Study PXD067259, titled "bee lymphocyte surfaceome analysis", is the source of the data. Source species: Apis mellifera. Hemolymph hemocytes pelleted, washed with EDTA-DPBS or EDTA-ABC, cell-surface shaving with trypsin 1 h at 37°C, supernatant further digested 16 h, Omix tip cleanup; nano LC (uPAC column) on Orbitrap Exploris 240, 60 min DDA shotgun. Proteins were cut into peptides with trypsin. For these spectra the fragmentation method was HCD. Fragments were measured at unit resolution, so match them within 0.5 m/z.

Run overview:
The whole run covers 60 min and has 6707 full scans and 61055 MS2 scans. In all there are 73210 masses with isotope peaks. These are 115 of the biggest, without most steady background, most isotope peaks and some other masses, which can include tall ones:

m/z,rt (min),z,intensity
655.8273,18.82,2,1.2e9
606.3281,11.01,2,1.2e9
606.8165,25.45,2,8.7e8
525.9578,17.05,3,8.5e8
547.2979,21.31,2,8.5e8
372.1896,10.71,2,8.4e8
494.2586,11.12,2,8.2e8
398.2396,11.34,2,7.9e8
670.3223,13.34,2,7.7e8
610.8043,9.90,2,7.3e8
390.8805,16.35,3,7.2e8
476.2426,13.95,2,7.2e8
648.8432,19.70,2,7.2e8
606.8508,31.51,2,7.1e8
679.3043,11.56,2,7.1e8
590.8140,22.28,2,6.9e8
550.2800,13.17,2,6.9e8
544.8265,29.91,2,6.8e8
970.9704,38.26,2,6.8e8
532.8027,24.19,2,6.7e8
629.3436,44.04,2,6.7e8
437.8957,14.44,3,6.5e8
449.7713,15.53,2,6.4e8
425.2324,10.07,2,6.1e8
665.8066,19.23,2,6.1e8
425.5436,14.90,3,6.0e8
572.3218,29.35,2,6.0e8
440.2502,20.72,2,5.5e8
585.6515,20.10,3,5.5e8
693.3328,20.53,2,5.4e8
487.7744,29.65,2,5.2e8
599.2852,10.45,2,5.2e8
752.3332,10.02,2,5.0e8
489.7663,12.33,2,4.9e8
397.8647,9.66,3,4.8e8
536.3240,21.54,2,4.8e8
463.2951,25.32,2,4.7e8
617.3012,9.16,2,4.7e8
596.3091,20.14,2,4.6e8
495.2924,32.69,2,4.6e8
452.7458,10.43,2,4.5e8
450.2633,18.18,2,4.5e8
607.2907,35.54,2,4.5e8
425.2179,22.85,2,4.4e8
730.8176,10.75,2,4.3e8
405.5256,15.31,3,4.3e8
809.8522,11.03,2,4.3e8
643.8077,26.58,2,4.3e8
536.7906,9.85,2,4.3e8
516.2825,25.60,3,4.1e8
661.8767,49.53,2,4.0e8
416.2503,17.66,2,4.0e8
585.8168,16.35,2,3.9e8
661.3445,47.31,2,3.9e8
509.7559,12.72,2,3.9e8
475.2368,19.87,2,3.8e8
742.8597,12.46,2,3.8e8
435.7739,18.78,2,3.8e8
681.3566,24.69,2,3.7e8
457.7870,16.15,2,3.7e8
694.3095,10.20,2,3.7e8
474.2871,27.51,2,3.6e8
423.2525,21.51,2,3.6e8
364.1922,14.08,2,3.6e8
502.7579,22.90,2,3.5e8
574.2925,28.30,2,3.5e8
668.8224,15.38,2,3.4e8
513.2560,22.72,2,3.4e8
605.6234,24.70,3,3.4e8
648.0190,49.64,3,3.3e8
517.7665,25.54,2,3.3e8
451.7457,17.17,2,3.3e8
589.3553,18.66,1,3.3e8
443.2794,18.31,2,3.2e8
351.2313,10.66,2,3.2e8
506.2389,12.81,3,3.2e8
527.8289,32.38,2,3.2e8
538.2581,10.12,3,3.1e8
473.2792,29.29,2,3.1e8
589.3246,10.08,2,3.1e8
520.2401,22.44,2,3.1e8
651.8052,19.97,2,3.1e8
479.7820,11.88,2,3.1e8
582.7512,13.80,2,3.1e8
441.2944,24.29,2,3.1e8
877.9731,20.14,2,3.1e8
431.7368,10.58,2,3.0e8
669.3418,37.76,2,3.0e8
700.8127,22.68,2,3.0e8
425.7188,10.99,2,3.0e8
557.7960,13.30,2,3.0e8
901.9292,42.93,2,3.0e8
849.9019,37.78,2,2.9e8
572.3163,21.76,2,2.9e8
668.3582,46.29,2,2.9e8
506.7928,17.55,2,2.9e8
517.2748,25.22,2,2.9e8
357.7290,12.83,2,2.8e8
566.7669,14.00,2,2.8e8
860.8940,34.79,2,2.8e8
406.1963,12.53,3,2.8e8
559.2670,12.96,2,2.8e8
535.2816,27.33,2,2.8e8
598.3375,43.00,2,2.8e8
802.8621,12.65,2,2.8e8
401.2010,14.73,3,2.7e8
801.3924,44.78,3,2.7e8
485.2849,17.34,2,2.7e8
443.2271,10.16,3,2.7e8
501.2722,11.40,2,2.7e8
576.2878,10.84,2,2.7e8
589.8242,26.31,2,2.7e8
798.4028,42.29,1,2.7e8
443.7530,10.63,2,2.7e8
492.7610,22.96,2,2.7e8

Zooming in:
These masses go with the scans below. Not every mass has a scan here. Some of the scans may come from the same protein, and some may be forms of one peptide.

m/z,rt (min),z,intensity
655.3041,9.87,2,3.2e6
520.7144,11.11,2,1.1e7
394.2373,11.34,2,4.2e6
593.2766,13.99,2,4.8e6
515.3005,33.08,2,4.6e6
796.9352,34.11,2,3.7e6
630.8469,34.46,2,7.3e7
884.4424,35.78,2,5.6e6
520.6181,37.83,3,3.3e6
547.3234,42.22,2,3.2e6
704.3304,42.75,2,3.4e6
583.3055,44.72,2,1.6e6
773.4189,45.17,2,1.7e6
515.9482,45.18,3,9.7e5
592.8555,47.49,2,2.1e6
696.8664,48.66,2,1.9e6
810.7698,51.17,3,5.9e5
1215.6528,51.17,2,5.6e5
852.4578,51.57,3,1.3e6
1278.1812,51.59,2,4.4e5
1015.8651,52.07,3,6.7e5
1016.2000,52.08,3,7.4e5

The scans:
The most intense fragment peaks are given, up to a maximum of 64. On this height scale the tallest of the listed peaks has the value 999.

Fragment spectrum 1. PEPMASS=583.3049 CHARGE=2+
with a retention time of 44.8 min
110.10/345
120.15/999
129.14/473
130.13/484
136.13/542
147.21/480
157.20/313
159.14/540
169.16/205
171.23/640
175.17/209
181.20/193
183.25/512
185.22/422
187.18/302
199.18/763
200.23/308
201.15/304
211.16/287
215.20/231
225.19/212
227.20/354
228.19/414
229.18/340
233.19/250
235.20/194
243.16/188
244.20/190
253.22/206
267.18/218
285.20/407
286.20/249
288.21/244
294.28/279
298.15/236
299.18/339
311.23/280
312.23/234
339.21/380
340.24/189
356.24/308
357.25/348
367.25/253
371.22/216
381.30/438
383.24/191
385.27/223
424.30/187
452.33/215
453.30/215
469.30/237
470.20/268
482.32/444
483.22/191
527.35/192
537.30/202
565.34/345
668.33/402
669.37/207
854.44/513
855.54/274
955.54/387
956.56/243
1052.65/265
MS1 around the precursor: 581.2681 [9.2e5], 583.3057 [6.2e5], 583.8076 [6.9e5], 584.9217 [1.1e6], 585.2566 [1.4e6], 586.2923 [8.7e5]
Labelled peaks:
120.15,imm(F)
129.14,y1-H2O
147.21,y1
159.14,imm(W)
183.25,a2
211.16,b2
294.28,y2 or b3-H2O
312.23,b3
381.30,y3
482.32,y4
483.22,y4 M+1
668.33,y5
669.37,y5 M+1
854.44,y6
855.54,y6 M+1
955.54,y7
956.56,y7 M+1
1052.65,y8
Candidate: IPTWWTSFK (secure, 99%)
From: Uncharacterized protein LOC410829 isoform X1 (LOC410829, A0A7M7MWZ2)

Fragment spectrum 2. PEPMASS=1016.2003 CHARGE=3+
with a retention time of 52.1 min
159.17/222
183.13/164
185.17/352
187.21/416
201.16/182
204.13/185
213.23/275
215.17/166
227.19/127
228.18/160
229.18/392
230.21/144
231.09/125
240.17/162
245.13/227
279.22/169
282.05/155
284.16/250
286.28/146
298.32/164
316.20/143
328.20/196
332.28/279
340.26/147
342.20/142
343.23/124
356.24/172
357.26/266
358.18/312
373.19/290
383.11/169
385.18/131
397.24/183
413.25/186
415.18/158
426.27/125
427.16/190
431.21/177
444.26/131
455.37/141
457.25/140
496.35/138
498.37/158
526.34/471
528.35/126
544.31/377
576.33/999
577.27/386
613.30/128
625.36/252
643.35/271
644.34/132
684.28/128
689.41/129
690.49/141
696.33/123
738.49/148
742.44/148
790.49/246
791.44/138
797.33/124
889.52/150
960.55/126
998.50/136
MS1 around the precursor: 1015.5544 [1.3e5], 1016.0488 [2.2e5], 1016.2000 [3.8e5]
Labelled peaks:
159.17,a2
187.21,b2
204.13,y2
240.17,y4²⁺
286.28,b3
332.28,y3
397.24,b4-H2O
415.18,b4
526.34,b5-H2O
544.31,b5
576.33,y5
577.27,y5 M+1
625.36,b6-H2O
643.35,b6
644.34,b6 M+1
689.41,y6
742.44,b7
790.49,y7
791.44,y7 M+1
889.52,y8
960.55,y9
998.50,b10
Candidate: SVVEEVVANAVINELSATEMAVTLPFQGK via the M+1 peak (secure, 99%)
From: Uncharacterized protein LOC410829 isoform X1 (LOC410829, A0A7M7MWZ2)

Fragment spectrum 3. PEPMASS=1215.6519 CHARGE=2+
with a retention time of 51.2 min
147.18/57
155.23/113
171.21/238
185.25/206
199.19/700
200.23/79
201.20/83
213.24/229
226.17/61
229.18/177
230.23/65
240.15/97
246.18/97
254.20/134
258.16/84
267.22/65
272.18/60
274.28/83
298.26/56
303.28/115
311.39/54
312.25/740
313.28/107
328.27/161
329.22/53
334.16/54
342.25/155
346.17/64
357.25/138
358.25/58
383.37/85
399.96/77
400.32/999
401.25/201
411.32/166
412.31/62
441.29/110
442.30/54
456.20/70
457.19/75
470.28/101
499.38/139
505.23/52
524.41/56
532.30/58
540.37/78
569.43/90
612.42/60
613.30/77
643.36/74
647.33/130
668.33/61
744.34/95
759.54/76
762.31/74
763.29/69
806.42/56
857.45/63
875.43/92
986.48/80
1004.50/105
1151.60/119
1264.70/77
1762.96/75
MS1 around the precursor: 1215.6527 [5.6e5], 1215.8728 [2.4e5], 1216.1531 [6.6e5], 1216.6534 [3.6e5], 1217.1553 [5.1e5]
Labelled peaks:
147.18,y1
171.21,a2
199.19,b2
229.18,y2-NH3
246.18,y2
303.28,y3
312.25,b3
383.37,a4
400.32,y4
401.25,y4 M+1
411.32,b4
412.31,b4 M+1
499.38,y5
540.37,b5
612.42,y6
668.33,b6
759.54,y7
1762.96,y15
Candidate: VVLVEQPTFWDDLEFLVPGVK (secure, 99%)
From: Uncharacterized protein LOC410829 isoform X1 (LOC410829, A0A7M7MWZ2)

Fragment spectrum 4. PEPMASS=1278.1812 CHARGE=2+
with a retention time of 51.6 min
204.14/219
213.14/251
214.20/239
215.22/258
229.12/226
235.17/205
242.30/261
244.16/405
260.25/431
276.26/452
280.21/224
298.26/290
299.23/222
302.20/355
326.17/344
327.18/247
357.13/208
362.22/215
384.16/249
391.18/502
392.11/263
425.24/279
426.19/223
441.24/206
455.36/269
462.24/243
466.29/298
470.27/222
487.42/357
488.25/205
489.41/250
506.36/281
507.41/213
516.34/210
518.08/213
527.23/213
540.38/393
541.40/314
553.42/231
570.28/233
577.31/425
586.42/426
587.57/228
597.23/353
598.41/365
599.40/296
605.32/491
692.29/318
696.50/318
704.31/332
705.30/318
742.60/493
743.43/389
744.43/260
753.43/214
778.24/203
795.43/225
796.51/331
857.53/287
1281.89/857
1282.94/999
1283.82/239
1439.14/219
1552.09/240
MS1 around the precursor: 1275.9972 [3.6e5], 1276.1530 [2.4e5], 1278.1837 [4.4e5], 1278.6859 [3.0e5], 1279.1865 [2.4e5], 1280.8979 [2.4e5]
Labelled peaks:
215.22,b2
242.30,y2-H2O
260.25,y2
362.22,b3
462.24,a4
470.27,y4-NH3
487.42,y4
577.31,a5
586.42,y5
605.32,b5
704.31,b6
742.60,y7
857.53,y8
1281.89,y12
Candidate: VDFQDVSDVLGVPDIVDGVVNILK (probable, 90%)
From: Uncharacterized protein LOC410829 isoform X1 (LOC410829, A0A7M7MWZ2)

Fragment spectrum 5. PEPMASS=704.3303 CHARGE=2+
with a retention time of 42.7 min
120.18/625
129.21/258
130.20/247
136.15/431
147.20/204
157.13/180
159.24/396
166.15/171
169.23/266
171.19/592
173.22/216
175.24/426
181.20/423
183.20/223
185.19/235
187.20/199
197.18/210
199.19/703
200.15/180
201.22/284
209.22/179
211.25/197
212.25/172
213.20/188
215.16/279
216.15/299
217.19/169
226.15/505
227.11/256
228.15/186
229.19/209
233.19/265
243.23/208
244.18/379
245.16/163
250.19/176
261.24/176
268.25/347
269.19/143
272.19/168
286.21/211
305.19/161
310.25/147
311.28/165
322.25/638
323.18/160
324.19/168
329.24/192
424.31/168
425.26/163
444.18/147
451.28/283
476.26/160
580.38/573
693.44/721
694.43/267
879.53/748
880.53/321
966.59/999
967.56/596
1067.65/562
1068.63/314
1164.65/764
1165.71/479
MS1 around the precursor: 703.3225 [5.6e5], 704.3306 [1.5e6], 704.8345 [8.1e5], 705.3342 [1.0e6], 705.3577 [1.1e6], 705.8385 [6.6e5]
Labelled peaks:
120.18,imm(F)
157.13,y1-H2O
159.24,imm(W)
175.24,y1
216.15,a2
226.15,b2-H2O
244.18,b2
322.25,y2
324.19,b3-NH3
424.31,b4-H2O
451.28,y3
580.38,y4
693.44,y5
694.43,y5 M+1
879.53,y6
880.53,y6 M+1
966.59,y7
967.56,y7 M+1
1067.65,y8
1068.63,y8 M+1
1164.65,y9
1165.71,y9 M+1
Candidate: ENPTSWIEEFR (secure, 99%)
From: Uncharacterized protein LOC410829 isoform X1 (LOC410829, A0A7M7MWZ2)

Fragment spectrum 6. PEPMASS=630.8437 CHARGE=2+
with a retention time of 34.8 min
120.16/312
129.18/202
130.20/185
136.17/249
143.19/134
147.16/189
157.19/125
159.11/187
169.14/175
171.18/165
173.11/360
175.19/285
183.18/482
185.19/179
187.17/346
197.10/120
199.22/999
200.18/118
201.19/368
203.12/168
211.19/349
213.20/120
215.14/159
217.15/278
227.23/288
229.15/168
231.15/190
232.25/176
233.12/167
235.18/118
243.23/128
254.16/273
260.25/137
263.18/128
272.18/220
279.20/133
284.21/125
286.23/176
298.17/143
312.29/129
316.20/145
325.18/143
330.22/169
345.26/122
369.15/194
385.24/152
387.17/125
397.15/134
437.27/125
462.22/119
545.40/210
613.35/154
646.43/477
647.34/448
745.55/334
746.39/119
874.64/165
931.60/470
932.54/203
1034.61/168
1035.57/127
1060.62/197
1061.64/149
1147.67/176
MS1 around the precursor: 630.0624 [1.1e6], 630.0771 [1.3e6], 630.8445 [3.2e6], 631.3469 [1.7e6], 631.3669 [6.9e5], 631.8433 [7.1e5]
Labelled peaks:
157.19,y1-H2O
173.11,a2
175.19,y1
183.18,b2-H2O
201.19,b2
215.14,y2-NH3
232.25,y2
312.29,b3-H2O
330.22,b3
345.26,y3
369.15,b4-H2O
387.17,b4
545.40,y5
646.43,y6
745.55,y7
746.39,y7 M+1
874.64,y8
931.60,y9
932.54,y9 M+1
1060.62,y10
1061.64,y10 M+1
1147.67,y11
Candidate: LSEGEVTSLLGR (secure, 99%)
From: Uncharacterized protein LOC410829 isoform X1 (LOC410829, A0A7M7MWZ2)

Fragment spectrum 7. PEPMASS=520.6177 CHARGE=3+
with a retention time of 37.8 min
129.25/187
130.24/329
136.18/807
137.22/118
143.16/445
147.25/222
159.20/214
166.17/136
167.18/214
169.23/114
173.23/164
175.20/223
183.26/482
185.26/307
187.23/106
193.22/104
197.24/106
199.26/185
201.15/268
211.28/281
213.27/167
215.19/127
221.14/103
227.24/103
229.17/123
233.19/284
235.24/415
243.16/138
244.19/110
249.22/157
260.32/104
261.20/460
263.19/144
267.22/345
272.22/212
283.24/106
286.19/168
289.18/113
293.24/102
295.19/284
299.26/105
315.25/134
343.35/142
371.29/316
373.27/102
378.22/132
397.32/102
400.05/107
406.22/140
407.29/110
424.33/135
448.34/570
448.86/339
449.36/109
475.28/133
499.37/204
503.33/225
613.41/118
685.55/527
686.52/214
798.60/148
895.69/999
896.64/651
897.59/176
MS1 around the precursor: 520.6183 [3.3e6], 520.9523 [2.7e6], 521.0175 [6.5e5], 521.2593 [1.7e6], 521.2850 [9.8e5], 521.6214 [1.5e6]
Labelled peaks:
136.18,imm(Y)
143.16,b2
159.20,imm(W)
175.20,y1
267.22,y6³⁺
272.22,b3
343.35,y5²⁺
371.29,y3
400.05,y6²⁺
448.34,y7²⁺
499.37,y4
685.55,y5
686.52,y5 M+1
798.60,y6
895.69,y7
896.64,y7 M+1
Candidate: AAEMYVPIWKPVR (secure, 99%)
From: Uncharacterized protein LOC410829 isoform X1 (LOC410829, A0A7M7MWZ2)

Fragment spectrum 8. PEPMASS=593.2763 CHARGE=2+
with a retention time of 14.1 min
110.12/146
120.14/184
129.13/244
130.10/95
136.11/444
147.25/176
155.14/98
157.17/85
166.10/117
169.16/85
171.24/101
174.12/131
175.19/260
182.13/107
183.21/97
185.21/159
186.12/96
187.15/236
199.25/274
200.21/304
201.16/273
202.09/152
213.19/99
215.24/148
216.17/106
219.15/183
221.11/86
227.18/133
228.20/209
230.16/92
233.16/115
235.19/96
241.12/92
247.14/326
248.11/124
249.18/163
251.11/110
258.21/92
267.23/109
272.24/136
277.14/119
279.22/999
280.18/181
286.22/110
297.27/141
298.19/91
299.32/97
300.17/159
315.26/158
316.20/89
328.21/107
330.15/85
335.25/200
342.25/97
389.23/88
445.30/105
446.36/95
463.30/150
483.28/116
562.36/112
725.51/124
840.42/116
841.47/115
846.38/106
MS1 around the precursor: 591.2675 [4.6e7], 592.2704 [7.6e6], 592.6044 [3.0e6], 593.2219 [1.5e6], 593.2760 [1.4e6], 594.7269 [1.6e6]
Labelled peaks:
129.13,y1-H2O
136.11,imm(Y)
147.25,y1
219.15,a2
247.14,b2
328.21,b3-H2O
335.25,y3
445.30,y4-H2O
463.30,y4
562.36,y5
725.51,y6
840.42,y7
Candidate: MDVDYVQSTK (secure, 99%)
From: Uncharacterized protein LOC410829 isoform X1 (LOC410829, A0A7M7MWZ2)

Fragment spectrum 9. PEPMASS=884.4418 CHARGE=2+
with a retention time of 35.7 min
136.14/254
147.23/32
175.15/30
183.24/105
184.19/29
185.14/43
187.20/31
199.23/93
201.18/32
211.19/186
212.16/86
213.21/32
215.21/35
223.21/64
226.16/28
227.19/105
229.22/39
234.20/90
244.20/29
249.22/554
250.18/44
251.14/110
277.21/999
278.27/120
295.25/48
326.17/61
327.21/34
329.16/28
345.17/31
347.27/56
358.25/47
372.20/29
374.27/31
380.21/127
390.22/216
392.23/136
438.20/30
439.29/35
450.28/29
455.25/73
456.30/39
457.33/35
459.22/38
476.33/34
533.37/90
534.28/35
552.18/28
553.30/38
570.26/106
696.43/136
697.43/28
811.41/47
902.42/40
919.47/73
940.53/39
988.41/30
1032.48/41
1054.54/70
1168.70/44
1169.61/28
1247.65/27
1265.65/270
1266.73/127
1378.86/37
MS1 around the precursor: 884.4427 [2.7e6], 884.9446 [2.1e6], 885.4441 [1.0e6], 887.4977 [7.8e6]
Labelled peaks:
147.23,y1
234.20,y2
249.22,a2
277.21,b2
347.27,y3
372.20,b3-H2O
390.22,b3
459.22,y4-NH3
476.33,y4
533.37,y5
534.28,y5 M+1
696.43,y6 or b6-H2O
1168.70,y10
1169.61,y10 M+1
1247.65,y11-H2O
1265.65,y11
1266.73,y11 M+1
Candidate: YLILPNNEDYGEISK (secure, 99%)
From: Uncharacterized protein LOC410829 isoform X1 (LOC410829, A0A7M7MWZ2)

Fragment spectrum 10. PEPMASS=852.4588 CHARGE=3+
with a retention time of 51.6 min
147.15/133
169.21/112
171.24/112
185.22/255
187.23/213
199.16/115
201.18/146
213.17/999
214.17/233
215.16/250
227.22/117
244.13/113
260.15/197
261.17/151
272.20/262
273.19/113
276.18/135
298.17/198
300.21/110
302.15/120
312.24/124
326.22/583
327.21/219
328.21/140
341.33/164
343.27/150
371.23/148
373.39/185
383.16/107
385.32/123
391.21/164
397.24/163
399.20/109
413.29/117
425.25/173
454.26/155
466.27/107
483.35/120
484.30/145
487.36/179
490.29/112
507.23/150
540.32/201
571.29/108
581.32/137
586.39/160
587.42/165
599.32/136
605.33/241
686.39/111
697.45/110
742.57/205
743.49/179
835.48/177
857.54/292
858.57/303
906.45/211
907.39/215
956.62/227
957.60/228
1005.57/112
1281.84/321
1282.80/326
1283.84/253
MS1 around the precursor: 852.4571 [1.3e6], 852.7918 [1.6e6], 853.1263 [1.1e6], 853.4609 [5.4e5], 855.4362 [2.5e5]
Same neutral mass as scan 4, at another charge and at about the same time. Shared peaks include that scan's b2, b5, y2, y4, y5, y7, y8 and y12.
Labelled peaks:
147.15,y1
187.23,y3²⁺ or a2
215.16,b2
260.15,y2
343.27,y6²⁺
373.39,y3
487.36,y4
490.29,b4
586.39,y5
605.33,b5
686.39,b6-H2O or b13²⁺
742.57,y7
857.54,y8
906.45,b8
956.62,y9
1005.57,b9
1281.84,y12
1282.80,y12 M+1
Candidate: VDFQDVSDVLGVPDIVDGVVNILK (secure, 99%)
From: Uncharacterized protein LOC410829 isoform X1 (LOC410829, A0A7M7MWZ2)

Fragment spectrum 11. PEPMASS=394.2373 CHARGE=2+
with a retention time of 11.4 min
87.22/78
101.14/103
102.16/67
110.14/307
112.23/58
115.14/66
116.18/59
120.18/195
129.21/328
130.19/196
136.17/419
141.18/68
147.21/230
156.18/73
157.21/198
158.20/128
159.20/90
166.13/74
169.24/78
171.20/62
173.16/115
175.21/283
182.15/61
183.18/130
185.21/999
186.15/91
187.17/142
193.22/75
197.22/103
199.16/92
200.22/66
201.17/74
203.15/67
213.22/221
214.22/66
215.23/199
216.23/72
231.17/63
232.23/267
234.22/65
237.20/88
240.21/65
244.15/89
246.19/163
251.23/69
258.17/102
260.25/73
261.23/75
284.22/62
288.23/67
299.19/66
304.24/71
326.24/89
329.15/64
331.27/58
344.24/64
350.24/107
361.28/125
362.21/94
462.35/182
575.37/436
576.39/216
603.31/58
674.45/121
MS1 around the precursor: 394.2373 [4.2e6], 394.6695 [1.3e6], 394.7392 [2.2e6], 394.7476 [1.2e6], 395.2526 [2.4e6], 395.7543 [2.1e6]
Labelled peaks:
157.21,y1-H2O
175.21,y1
185.21,a2
213.22,b2
215.23,y2-NH3
232.23,y2
288.23,y5²⁺
326.24,b3
344.24,y3-NH3
361.28,y3
462.35,y4
575.37,y5
576.39,y5 M+1
674.45,y6
Candidate: IVLTEGR (secure, 99%)
From: Uncharacterized protein LOC410829 isoform X1 (LOC410829, A0A7M7MWZ2)

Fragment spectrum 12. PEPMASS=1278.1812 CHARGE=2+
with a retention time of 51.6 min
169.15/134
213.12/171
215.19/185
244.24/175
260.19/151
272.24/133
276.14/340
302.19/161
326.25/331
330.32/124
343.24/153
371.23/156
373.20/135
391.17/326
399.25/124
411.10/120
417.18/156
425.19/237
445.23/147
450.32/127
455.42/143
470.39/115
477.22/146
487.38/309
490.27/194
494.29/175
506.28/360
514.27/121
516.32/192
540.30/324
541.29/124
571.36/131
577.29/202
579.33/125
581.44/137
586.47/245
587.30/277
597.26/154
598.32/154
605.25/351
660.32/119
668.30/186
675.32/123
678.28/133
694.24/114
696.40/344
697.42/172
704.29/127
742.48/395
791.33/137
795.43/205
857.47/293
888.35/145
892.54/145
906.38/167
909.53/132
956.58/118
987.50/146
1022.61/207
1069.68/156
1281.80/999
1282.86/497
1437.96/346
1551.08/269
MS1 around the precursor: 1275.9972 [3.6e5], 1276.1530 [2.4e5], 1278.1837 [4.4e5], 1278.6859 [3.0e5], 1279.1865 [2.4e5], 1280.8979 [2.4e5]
The same precursor as scan 4 and at about the same time. The peaks in common include that scan's b5, b6, y2, y4, y5, y7, y8 and y12.
Labelled peaks:
215.19,b2
260.19,y2
373.20,y3
470.39,y4-NH3
487.38,y4
490.27,b4
577.29,a5
586.47,y5
587.30,b5-H2O
605.25,b5
704.29,b6
742.48,y7
791.33,b7
857.47,y8
888.35,b8-H2O
906.38,b8
956.58,y9
987.50,b9-H2O
1069.68,y10
1281.80,y12
1282.86,y12 M+1
1437.96,y14
1551.08,y15
Candidate: VDFQDVSDVLGVPDIVDGVVNILK (secure, 99%)
From: Uncharacterized protein LOC410829 isoform X1 (LOC410829, A0A7M7MWZ2)

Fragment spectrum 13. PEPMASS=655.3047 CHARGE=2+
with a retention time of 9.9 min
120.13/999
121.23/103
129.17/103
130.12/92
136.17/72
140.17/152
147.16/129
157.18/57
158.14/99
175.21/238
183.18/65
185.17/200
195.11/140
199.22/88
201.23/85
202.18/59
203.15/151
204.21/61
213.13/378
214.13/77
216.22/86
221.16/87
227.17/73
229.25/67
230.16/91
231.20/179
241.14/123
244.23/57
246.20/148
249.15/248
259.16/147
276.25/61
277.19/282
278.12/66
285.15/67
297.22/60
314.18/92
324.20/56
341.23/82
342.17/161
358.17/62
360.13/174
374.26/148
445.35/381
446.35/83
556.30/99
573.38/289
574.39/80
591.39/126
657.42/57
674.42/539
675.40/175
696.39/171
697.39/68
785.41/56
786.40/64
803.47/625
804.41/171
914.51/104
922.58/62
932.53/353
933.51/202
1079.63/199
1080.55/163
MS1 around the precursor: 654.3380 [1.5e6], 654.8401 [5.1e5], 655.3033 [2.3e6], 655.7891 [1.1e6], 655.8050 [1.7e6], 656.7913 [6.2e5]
Labelled peaks:
120.13,imm(F)
157.18,y1-H2O
158.14,y1-NH3
175.21,y1
203.15,a2
213.13,b2-H2O
229.25,y2-NH3
231.20,b2
246.20,y2
360.13,b3-H2O
374.26,y3
445.35,y4
446.35,y4 M+1
573.38,y5
574.39,y5 M+1
657.42,y6-NH3
674.42,y6
675.40,y6 M+1
785.41,y7-H2O
786.40,y7-NH3
803.47,y7
804.41,y7 M+1
914.51,y8-H2O
932.53,y8
933.51,y8 M+1
1079.63,y9
1080.55,y9 M+1
Candidate: ETFEETQAQAR (secure, 99%)
From: Uncharacterized protein LOC410829 isoform X1 (LOC410829, A0A7M7MWZ2)

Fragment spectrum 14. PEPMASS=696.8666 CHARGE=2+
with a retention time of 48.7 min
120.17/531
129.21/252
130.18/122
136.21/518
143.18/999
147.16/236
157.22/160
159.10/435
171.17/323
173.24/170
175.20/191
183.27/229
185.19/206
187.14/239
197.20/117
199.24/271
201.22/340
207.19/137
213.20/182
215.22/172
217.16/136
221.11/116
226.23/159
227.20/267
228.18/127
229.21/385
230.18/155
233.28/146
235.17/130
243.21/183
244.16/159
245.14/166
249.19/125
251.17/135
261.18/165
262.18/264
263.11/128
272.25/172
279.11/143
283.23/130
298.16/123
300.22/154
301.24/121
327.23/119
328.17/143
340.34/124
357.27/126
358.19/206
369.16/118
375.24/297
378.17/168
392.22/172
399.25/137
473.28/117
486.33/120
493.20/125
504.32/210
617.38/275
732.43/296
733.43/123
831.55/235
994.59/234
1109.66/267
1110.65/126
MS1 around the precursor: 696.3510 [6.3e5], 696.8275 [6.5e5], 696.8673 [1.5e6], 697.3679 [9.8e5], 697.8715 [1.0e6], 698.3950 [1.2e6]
Labelled peaks:
129.21,y1-H2O
136.21,imm(Y)
143.18,a2
147.16,y1
171.17,b2
245.14,y2-NH3
262.18,y2
357.27,y3-H2O
375.24,y3
399.25,b4
486.33,y4-H2O
504.32,y4
617.38,y5
732.43,y6
733.43,y6 M+1
831.55,y7
994.59,y8
1109.66,y9
1110.65,y9 M+1
Candidate: GILDYVDLELDK (secure, 99%)
From: Uncharacterized protein LOC410829 isoform X1 (LOC410829, A0A7M7MWZ2)

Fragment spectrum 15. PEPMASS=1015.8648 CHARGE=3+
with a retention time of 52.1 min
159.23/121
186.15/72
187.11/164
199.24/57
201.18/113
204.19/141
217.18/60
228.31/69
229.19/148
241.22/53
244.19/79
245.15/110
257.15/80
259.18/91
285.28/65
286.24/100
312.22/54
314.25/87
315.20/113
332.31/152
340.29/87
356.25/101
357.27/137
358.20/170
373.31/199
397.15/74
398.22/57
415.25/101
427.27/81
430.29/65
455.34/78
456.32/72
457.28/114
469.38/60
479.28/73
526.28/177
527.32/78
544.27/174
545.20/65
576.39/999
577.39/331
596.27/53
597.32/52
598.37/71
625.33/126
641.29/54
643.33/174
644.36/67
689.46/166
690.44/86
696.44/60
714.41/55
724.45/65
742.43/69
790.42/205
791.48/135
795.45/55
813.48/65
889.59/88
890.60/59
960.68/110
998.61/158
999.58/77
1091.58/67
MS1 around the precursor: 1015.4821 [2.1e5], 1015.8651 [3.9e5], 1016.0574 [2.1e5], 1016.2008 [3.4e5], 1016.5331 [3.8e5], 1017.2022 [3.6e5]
Labelled peaks:
159.23,a2
186.15,y2-H2O
187.11,b2
204.19,y2
286.24,b3
314.25,y3-H2O
315.20,y3-NH3
332.31,y3
415.25,b4
479.28,y4
526.28,b5-H2O
527.32,b5-H2O M+1
544.27,b5
545.20,b5 M+1
576.39,y5
577.39,y5 M+1
625.33,b6-H2O
643.33,b6
644.36,b6 M+1
689.46,y6
690.44,y6 M+1
724.45,b7-H2O
742.43,b7
790.42,y7
791.48,y7 M+1
795.45,b8-H2O
813.48,b8
889.59,y8
890.60,y8 M+1
960.68,y9
998.61,b10
999.58,b10 M+1
1091.58,y10
Candidate: SVVEEVVANAVINELSATEMAVTLPFQGK (secure, 99%)
From: Uncharacterized protein LOC410829 isoform X1 (LOC410829, A0A7M7MWZ2)

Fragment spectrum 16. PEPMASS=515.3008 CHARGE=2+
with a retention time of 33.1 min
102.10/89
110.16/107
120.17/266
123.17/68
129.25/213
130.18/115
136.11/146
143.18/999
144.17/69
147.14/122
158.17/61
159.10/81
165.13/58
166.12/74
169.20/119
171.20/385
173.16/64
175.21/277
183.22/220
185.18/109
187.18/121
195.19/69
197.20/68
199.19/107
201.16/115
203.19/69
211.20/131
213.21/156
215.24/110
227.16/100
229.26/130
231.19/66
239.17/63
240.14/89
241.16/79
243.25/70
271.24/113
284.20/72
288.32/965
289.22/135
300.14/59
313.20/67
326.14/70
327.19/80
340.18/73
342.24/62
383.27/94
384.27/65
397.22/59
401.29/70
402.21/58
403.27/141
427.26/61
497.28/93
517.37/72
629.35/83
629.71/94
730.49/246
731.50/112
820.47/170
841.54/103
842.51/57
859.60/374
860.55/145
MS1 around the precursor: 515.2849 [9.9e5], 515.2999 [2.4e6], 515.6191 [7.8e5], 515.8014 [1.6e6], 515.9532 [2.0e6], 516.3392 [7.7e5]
Labelled peaks:
143.18,a2
158.17,y1-NH3
171.20,b2
175.21,y1
271.24,y2-NH3
288.32,y2
300.14,b3
383.27,b4-H2O
401.29,b4
403.27,y3
629.35,y5
730.49,y6
731.50,y6 M+1
841.54,y7-H2O
859.60,y7
860.55,y7 M+1
Candidate: AVETILDLR (probable, 95%)
From: Uncharacterized protein LOC410829 isoform X1 (LOC410829, A0A7M7MWZ2)

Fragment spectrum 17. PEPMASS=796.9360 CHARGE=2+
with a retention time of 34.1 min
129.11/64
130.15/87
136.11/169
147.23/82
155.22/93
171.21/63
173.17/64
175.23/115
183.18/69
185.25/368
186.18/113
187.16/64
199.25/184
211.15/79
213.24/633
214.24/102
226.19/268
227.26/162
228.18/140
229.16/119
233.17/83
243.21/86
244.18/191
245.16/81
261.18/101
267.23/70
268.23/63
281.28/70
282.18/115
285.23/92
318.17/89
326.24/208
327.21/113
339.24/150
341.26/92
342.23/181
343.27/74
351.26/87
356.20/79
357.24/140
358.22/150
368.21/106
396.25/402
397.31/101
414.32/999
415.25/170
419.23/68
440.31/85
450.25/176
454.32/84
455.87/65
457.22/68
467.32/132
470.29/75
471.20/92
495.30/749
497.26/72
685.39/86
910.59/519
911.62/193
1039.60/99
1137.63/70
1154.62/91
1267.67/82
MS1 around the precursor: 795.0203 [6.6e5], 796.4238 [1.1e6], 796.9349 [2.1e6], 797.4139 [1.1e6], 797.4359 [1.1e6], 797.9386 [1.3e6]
Labelled peaks:
175.23,y1
185.25,a2
213.24,b2
326.24,b3
396.25,y4-H2O
414.32,y4
415.25,y4 M+1
455.87,y10²⁺
685.39,y7
910.59,y10
911.62,y10 M+1
1039.60,y11
1137.63,y12-NH3
1154.62,y12
1267.67,y13
Candidate: LVILDEPGAGVDPAAR (secure, 99%)
From: Uncharacterized protein LOC410829 isoform X1 (LOC410829, A0A7M7MWZ2)

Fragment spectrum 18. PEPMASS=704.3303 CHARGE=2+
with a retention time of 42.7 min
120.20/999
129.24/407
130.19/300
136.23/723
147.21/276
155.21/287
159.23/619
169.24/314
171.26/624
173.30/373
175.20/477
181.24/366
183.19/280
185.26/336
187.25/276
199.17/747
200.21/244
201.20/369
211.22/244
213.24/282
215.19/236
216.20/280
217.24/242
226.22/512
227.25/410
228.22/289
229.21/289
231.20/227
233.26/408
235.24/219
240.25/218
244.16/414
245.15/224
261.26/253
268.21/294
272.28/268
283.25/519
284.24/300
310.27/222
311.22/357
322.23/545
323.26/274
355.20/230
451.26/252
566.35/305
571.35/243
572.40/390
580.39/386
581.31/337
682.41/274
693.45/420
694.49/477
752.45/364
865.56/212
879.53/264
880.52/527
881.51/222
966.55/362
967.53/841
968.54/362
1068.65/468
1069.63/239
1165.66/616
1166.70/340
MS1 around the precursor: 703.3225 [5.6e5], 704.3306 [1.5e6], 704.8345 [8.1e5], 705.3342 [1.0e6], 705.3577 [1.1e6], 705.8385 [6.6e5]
The same precursor as scan 5 and at about the same time. Shared peaks include scan 5's b2, y1, y2, y3, y4, y5, y6 and y7.
Labelled peaks:
120.20,imm(F)
159.23,imm(W)
175.20,y1
216.20,a2
226.22,b2-H2O
244.16,b2
322.23,y2
451.26,y3
580.39,y4
693.45,y5
879.53,y6
966.55,y7
Candidate: ENPTSWIEEFR (secure, 99%)
From: Uncharacterized protein LOC410829 isoform X1 (LOC410829, A0A7M7MWZ2)

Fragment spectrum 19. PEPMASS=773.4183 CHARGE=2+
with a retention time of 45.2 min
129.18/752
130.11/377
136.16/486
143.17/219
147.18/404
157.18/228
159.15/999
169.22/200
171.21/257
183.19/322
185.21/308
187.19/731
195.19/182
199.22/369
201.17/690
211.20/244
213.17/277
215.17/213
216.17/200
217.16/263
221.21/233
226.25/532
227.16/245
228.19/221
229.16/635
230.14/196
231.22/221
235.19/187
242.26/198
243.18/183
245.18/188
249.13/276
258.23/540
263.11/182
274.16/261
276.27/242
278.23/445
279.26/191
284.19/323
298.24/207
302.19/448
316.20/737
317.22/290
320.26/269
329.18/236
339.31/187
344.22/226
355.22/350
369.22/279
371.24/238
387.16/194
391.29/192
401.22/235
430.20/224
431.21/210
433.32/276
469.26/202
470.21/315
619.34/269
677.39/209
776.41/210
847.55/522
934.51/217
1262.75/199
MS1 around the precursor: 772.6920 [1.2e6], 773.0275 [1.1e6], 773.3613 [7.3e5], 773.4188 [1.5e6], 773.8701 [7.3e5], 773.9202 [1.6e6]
Labelled peaks:
129.18,y1-H2O
143.17,a2
147.18,y1
171.21,b2
284.19,b3
329.18,y3-NH3
371.24,b4
433.32,y4
677.39,y6
776.41,y7
847.55,y8
1262.75,y12
Candidate: IGISNDVAVMLSQAK (secure, 99%)
From: Uncharacterized protein LOC410829 isoform X1 (LOC410829, A0A7M7MWZ2)

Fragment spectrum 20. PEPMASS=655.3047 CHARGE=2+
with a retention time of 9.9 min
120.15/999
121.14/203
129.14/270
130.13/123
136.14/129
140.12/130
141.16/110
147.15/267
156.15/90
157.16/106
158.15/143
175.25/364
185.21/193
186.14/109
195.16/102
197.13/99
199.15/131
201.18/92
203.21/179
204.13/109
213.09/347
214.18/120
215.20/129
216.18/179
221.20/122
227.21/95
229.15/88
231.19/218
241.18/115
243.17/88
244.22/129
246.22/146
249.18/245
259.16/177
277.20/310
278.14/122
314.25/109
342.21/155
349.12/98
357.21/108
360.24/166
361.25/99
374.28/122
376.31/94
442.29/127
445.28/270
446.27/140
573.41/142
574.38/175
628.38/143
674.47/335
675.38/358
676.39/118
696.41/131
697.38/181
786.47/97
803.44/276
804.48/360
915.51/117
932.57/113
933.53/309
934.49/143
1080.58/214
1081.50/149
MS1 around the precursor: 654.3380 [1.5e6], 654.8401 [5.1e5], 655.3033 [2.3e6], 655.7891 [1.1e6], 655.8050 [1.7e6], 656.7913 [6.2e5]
The same precursor as scan 13 and at about the same time. Shared peaks include scan 13's y1, y2, y3, y4, y5, y6, y7 and y8.
Labelled peaks:
120.15,imm(F)
157.16,y1-H2O
158.15,y1-NH3
175.25,y1
203.21,a2
213.09,b2-H2O
231.19,b2
246.22,y2
360.24,b3-H2O
374.28,y3
445.28,y4
573.41,y5
674.47,y6
786.47,y7-NH3
803.44,y7
915.51,y8-NH3
932.57,y8
Candidate: ETFEETQAQAR (secure, 99%)
From: Uncharacterized protein LOC410829 isoform X1 (LOC410829, A0A7M7MWZ2)

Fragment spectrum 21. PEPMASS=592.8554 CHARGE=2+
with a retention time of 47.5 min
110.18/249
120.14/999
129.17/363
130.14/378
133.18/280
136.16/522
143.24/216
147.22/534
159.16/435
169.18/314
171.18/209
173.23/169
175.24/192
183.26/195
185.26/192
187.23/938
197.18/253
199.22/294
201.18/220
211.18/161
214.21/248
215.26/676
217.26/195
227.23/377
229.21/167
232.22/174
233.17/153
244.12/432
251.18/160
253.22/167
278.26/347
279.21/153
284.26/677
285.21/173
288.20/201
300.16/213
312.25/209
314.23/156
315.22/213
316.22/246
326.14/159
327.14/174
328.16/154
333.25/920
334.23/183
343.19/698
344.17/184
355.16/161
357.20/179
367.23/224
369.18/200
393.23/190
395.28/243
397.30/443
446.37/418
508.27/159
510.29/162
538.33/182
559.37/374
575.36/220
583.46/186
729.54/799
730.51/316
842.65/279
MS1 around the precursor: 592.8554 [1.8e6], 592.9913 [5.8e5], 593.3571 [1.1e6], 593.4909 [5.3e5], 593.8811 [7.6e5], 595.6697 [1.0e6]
Labelled peaks:
129.17,y1-H2O
147.22,y1
159.16,imm(W)
187.23,a2
197.18,b2-H2O
215.26,b2
315.22,a3 or y2-H2O
316.22,y2-NH3
326.14,b3-NH3
333.25,y2
343.19,b3
446.37,y3
559.37,y4
729.54,y6
730.51,y6 M+1
842.65,y7
Candidate: VDQIGLLLWK (secure, 99%)
From: Uncharacterized protein LOC410829 isoform X1 (LOC410829, A0A7M7MWZ2)

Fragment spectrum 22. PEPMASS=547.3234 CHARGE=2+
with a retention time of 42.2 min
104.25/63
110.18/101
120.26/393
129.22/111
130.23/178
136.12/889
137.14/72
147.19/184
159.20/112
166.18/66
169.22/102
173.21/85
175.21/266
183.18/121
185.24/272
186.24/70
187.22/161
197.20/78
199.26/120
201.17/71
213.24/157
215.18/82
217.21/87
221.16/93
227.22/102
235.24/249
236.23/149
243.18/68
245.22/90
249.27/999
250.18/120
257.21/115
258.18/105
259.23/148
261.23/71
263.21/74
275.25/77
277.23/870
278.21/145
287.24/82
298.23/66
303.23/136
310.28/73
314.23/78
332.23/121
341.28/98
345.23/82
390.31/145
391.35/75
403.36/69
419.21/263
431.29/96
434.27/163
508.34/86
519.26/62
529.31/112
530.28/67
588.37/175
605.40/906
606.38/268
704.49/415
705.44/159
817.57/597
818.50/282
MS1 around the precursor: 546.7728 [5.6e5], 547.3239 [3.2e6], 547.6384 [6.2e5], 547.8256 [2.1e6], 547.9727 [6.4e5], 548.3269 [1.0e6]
Labelled peaks:
120.26,imm(F)
175.21,y1
249.27,a2
257.21,y2-NH3
259.23,b2-H2O
277.23,b2
303.23,y5²⁺
390.31,b3
403.36,y3-H2O
508.34,y4
588.37,y5-NH3
605.40,y5
606.38,y5 M+1
704.49,y6
705.44,y6 M+1
817.57,y7
818.50,y7 M+1
Candidate: YLIVPSFVR (secure, 99%)
From: Uncharacterized protein LOC410829 isoform X1 (LOC410829, A0A7M7MWZ2)

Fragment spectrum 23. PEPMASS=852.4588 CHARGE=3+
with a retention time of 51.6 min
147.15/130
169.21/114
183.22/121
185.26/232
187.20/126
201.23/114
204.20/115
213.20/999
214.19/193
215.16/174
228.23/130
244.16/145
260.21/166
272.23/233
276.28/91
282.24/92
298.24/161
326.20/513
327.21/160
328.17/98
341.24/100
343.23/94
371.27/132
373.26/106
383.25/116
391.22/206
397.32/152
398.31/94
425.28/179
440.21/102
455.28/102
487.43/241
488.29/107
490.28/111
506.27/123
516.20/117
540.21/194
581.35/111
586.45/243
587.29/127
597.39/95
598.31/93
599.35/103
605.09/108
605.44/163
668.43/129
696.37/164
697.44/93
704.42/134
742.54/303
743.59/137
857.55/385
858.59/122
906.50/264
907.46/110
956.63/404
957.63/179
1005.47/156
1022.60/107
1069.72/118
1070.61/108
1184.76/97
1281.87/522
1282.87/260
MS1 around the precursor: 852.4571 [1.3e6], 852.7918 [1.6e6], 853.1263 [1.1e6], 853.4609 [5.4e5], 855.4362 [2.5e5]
The same precursor as scan 10 and at about the same time. The peaks in common include that scan's y3, y4, y5, y6²⁺, y7, y8, y9 and y12.
Labelled peaks:
147.15,y1
187.20,a2 or y3²⁺
260.21,y2
343.23,y6²⁺
373.26,y3
487.43,y4
488.29,y4 M+1
490.28,b4
586.45,y5
605.44,b5
704.42,b6
742.54,y7
743.59,y7 M+1
857.55,y8
858.59,y8 M+1
906.50,b8
956.63,y9
957.63,y9 M+1
1005.47,b9
1069.72,y10
1184.76,y11
1281.87,y12
1282.87,y12 M+1
Candidate: VDFQDVSDVLGVPDIVDGVVNILK (secure, 99%)
From: Uncharacterized protein LOC410829 isoform X1 (LOC410829, A0A7M7MWZ2)

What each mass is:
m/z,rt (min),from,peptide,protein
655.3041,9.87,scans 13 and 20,ETFEETQAQAR,Uncharacterized protein LOC410829 isoform X1 (A0A7M7MWZ2)
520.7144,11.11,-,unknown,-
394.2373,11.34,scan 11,IVLTEGR,Uncharacterized protein LOC410829 isoform X1 (A0A7M7MWZ2)
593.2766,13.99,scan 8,MDVDYVQSTK,Uncharacterized protein LOC410829 isoform X1 (A0A7M7MWZ2)
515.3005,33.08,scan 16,AVETILDLR,Uncharacterized protein LOC410829 isoform X1 (A0A7M7MWZ2)
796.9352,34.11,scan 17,LVILDEPGAGVDPAAR,Uncharacterized protein LOC410829 isoform X1 (A0A7M7MWZ2)
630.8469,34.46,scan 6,LSEGEVTSLLGR,Uncharacterized protein LOC410829 isoform X1 (A0A7M7MWZ2)
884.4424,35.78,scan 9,YLILPNNEDYGEISK,Uncharacterized protein LOC410829 isoform X1 (A0A7M7MWZ2)
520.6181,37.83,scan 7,AAEMYVPIWKPVR,Uncharacterized protein LOC410829 isoform X1 (A0A7M7MWZ2)
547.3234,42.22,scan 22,YLIVPSFVR,Uncharacterized protein LOC410829 isoform X1 (A0A7M7MWZ2)
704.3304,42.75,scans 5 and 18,ENPTSWIEEFR,Uncharacterized protein LOC410829 isoform X1 (A0A7M7MWZ2)
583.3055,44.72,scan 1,IPTWWTSFK,Uncharacterized protein LOC410829 isoform X1 (A0A7M7MWZ2)
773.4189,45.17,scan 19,IGISNDVAVMLSQAK,Uncharacterized protein LOC410829 isoform X1 (A0A7M7MWZ2)
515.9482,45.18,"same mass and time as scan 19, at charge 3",IGISNDVAVMLSQAK,Uncharacterized protein LOC410829 isoform X1 (A0A7M7MWZ2)
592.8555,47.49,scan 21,VDQIGLLLWK,Uncharacterized protein LOC410829 isoform X1 (A0A7M7MWZ2)
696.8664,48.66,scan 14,GILDYVDLELDK,Uncharacterized protein LOC410829 isoform X1 (A0A7M7MWZ2)
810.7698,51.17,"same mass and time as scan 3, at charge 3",VVLVEQPTFWDDLEFLVPGVK,Uncharacterized protein LOC410829 isoform X1 (A0A7M7MWZ2)
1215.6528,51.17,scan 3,VVLVEQPTFWDDLEFLVPGVK,Uncharacterized protein LOC410829 isoform X1 (A0A7M7MWZ2)
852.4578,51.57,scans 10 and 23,VDFQDVSDVLGVPDIVDGVVNILK,Uncharacterized protein LOC410829 isoform X1 (A0A7M7MWZ2)
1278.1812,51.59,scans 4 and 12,VDFQDVSDVLGVPDIVDGVVNILK,Uncharacterized protein LOC410829 isoform X1 (A0A7M7MWZ2)
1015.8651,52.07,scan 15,SVVEEVVANAVINELSATEMAVTLPFQGK,Uncharacterized protein LOC410829 isoform X1 (A0A7M7MWZ2)
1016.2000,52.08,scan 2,SVVEEVVANAVINELSATEMAVTLPFQGK via the M+1 peak,Uncharacterized protein LOC410829 isoform X1 (A0A7M7MWZ2)

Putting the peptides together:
- Scans 1, 2, 3, 4, 5, 6, 7, 8, 9, 10, 11, 12, 13, 14, 15, 16, 17, 18, 19, 20, 21, 22 and 23: 17 peptides of Uncharacterized protein LOC410829 isoform X1 (LOC410829, A0A7M7MWZ2). These scans cover residues 3-12, 210-224, 273-281, 631-641, 685-695, 1038-1058, 1074-1085, 1605-1613, 1628-1634, 1690-1698, 1889-1901, 2028-2051, 2125-2139, 2521-2530, 2903-2914, 3028-3043 and 3129-3157 of its 4067 residues.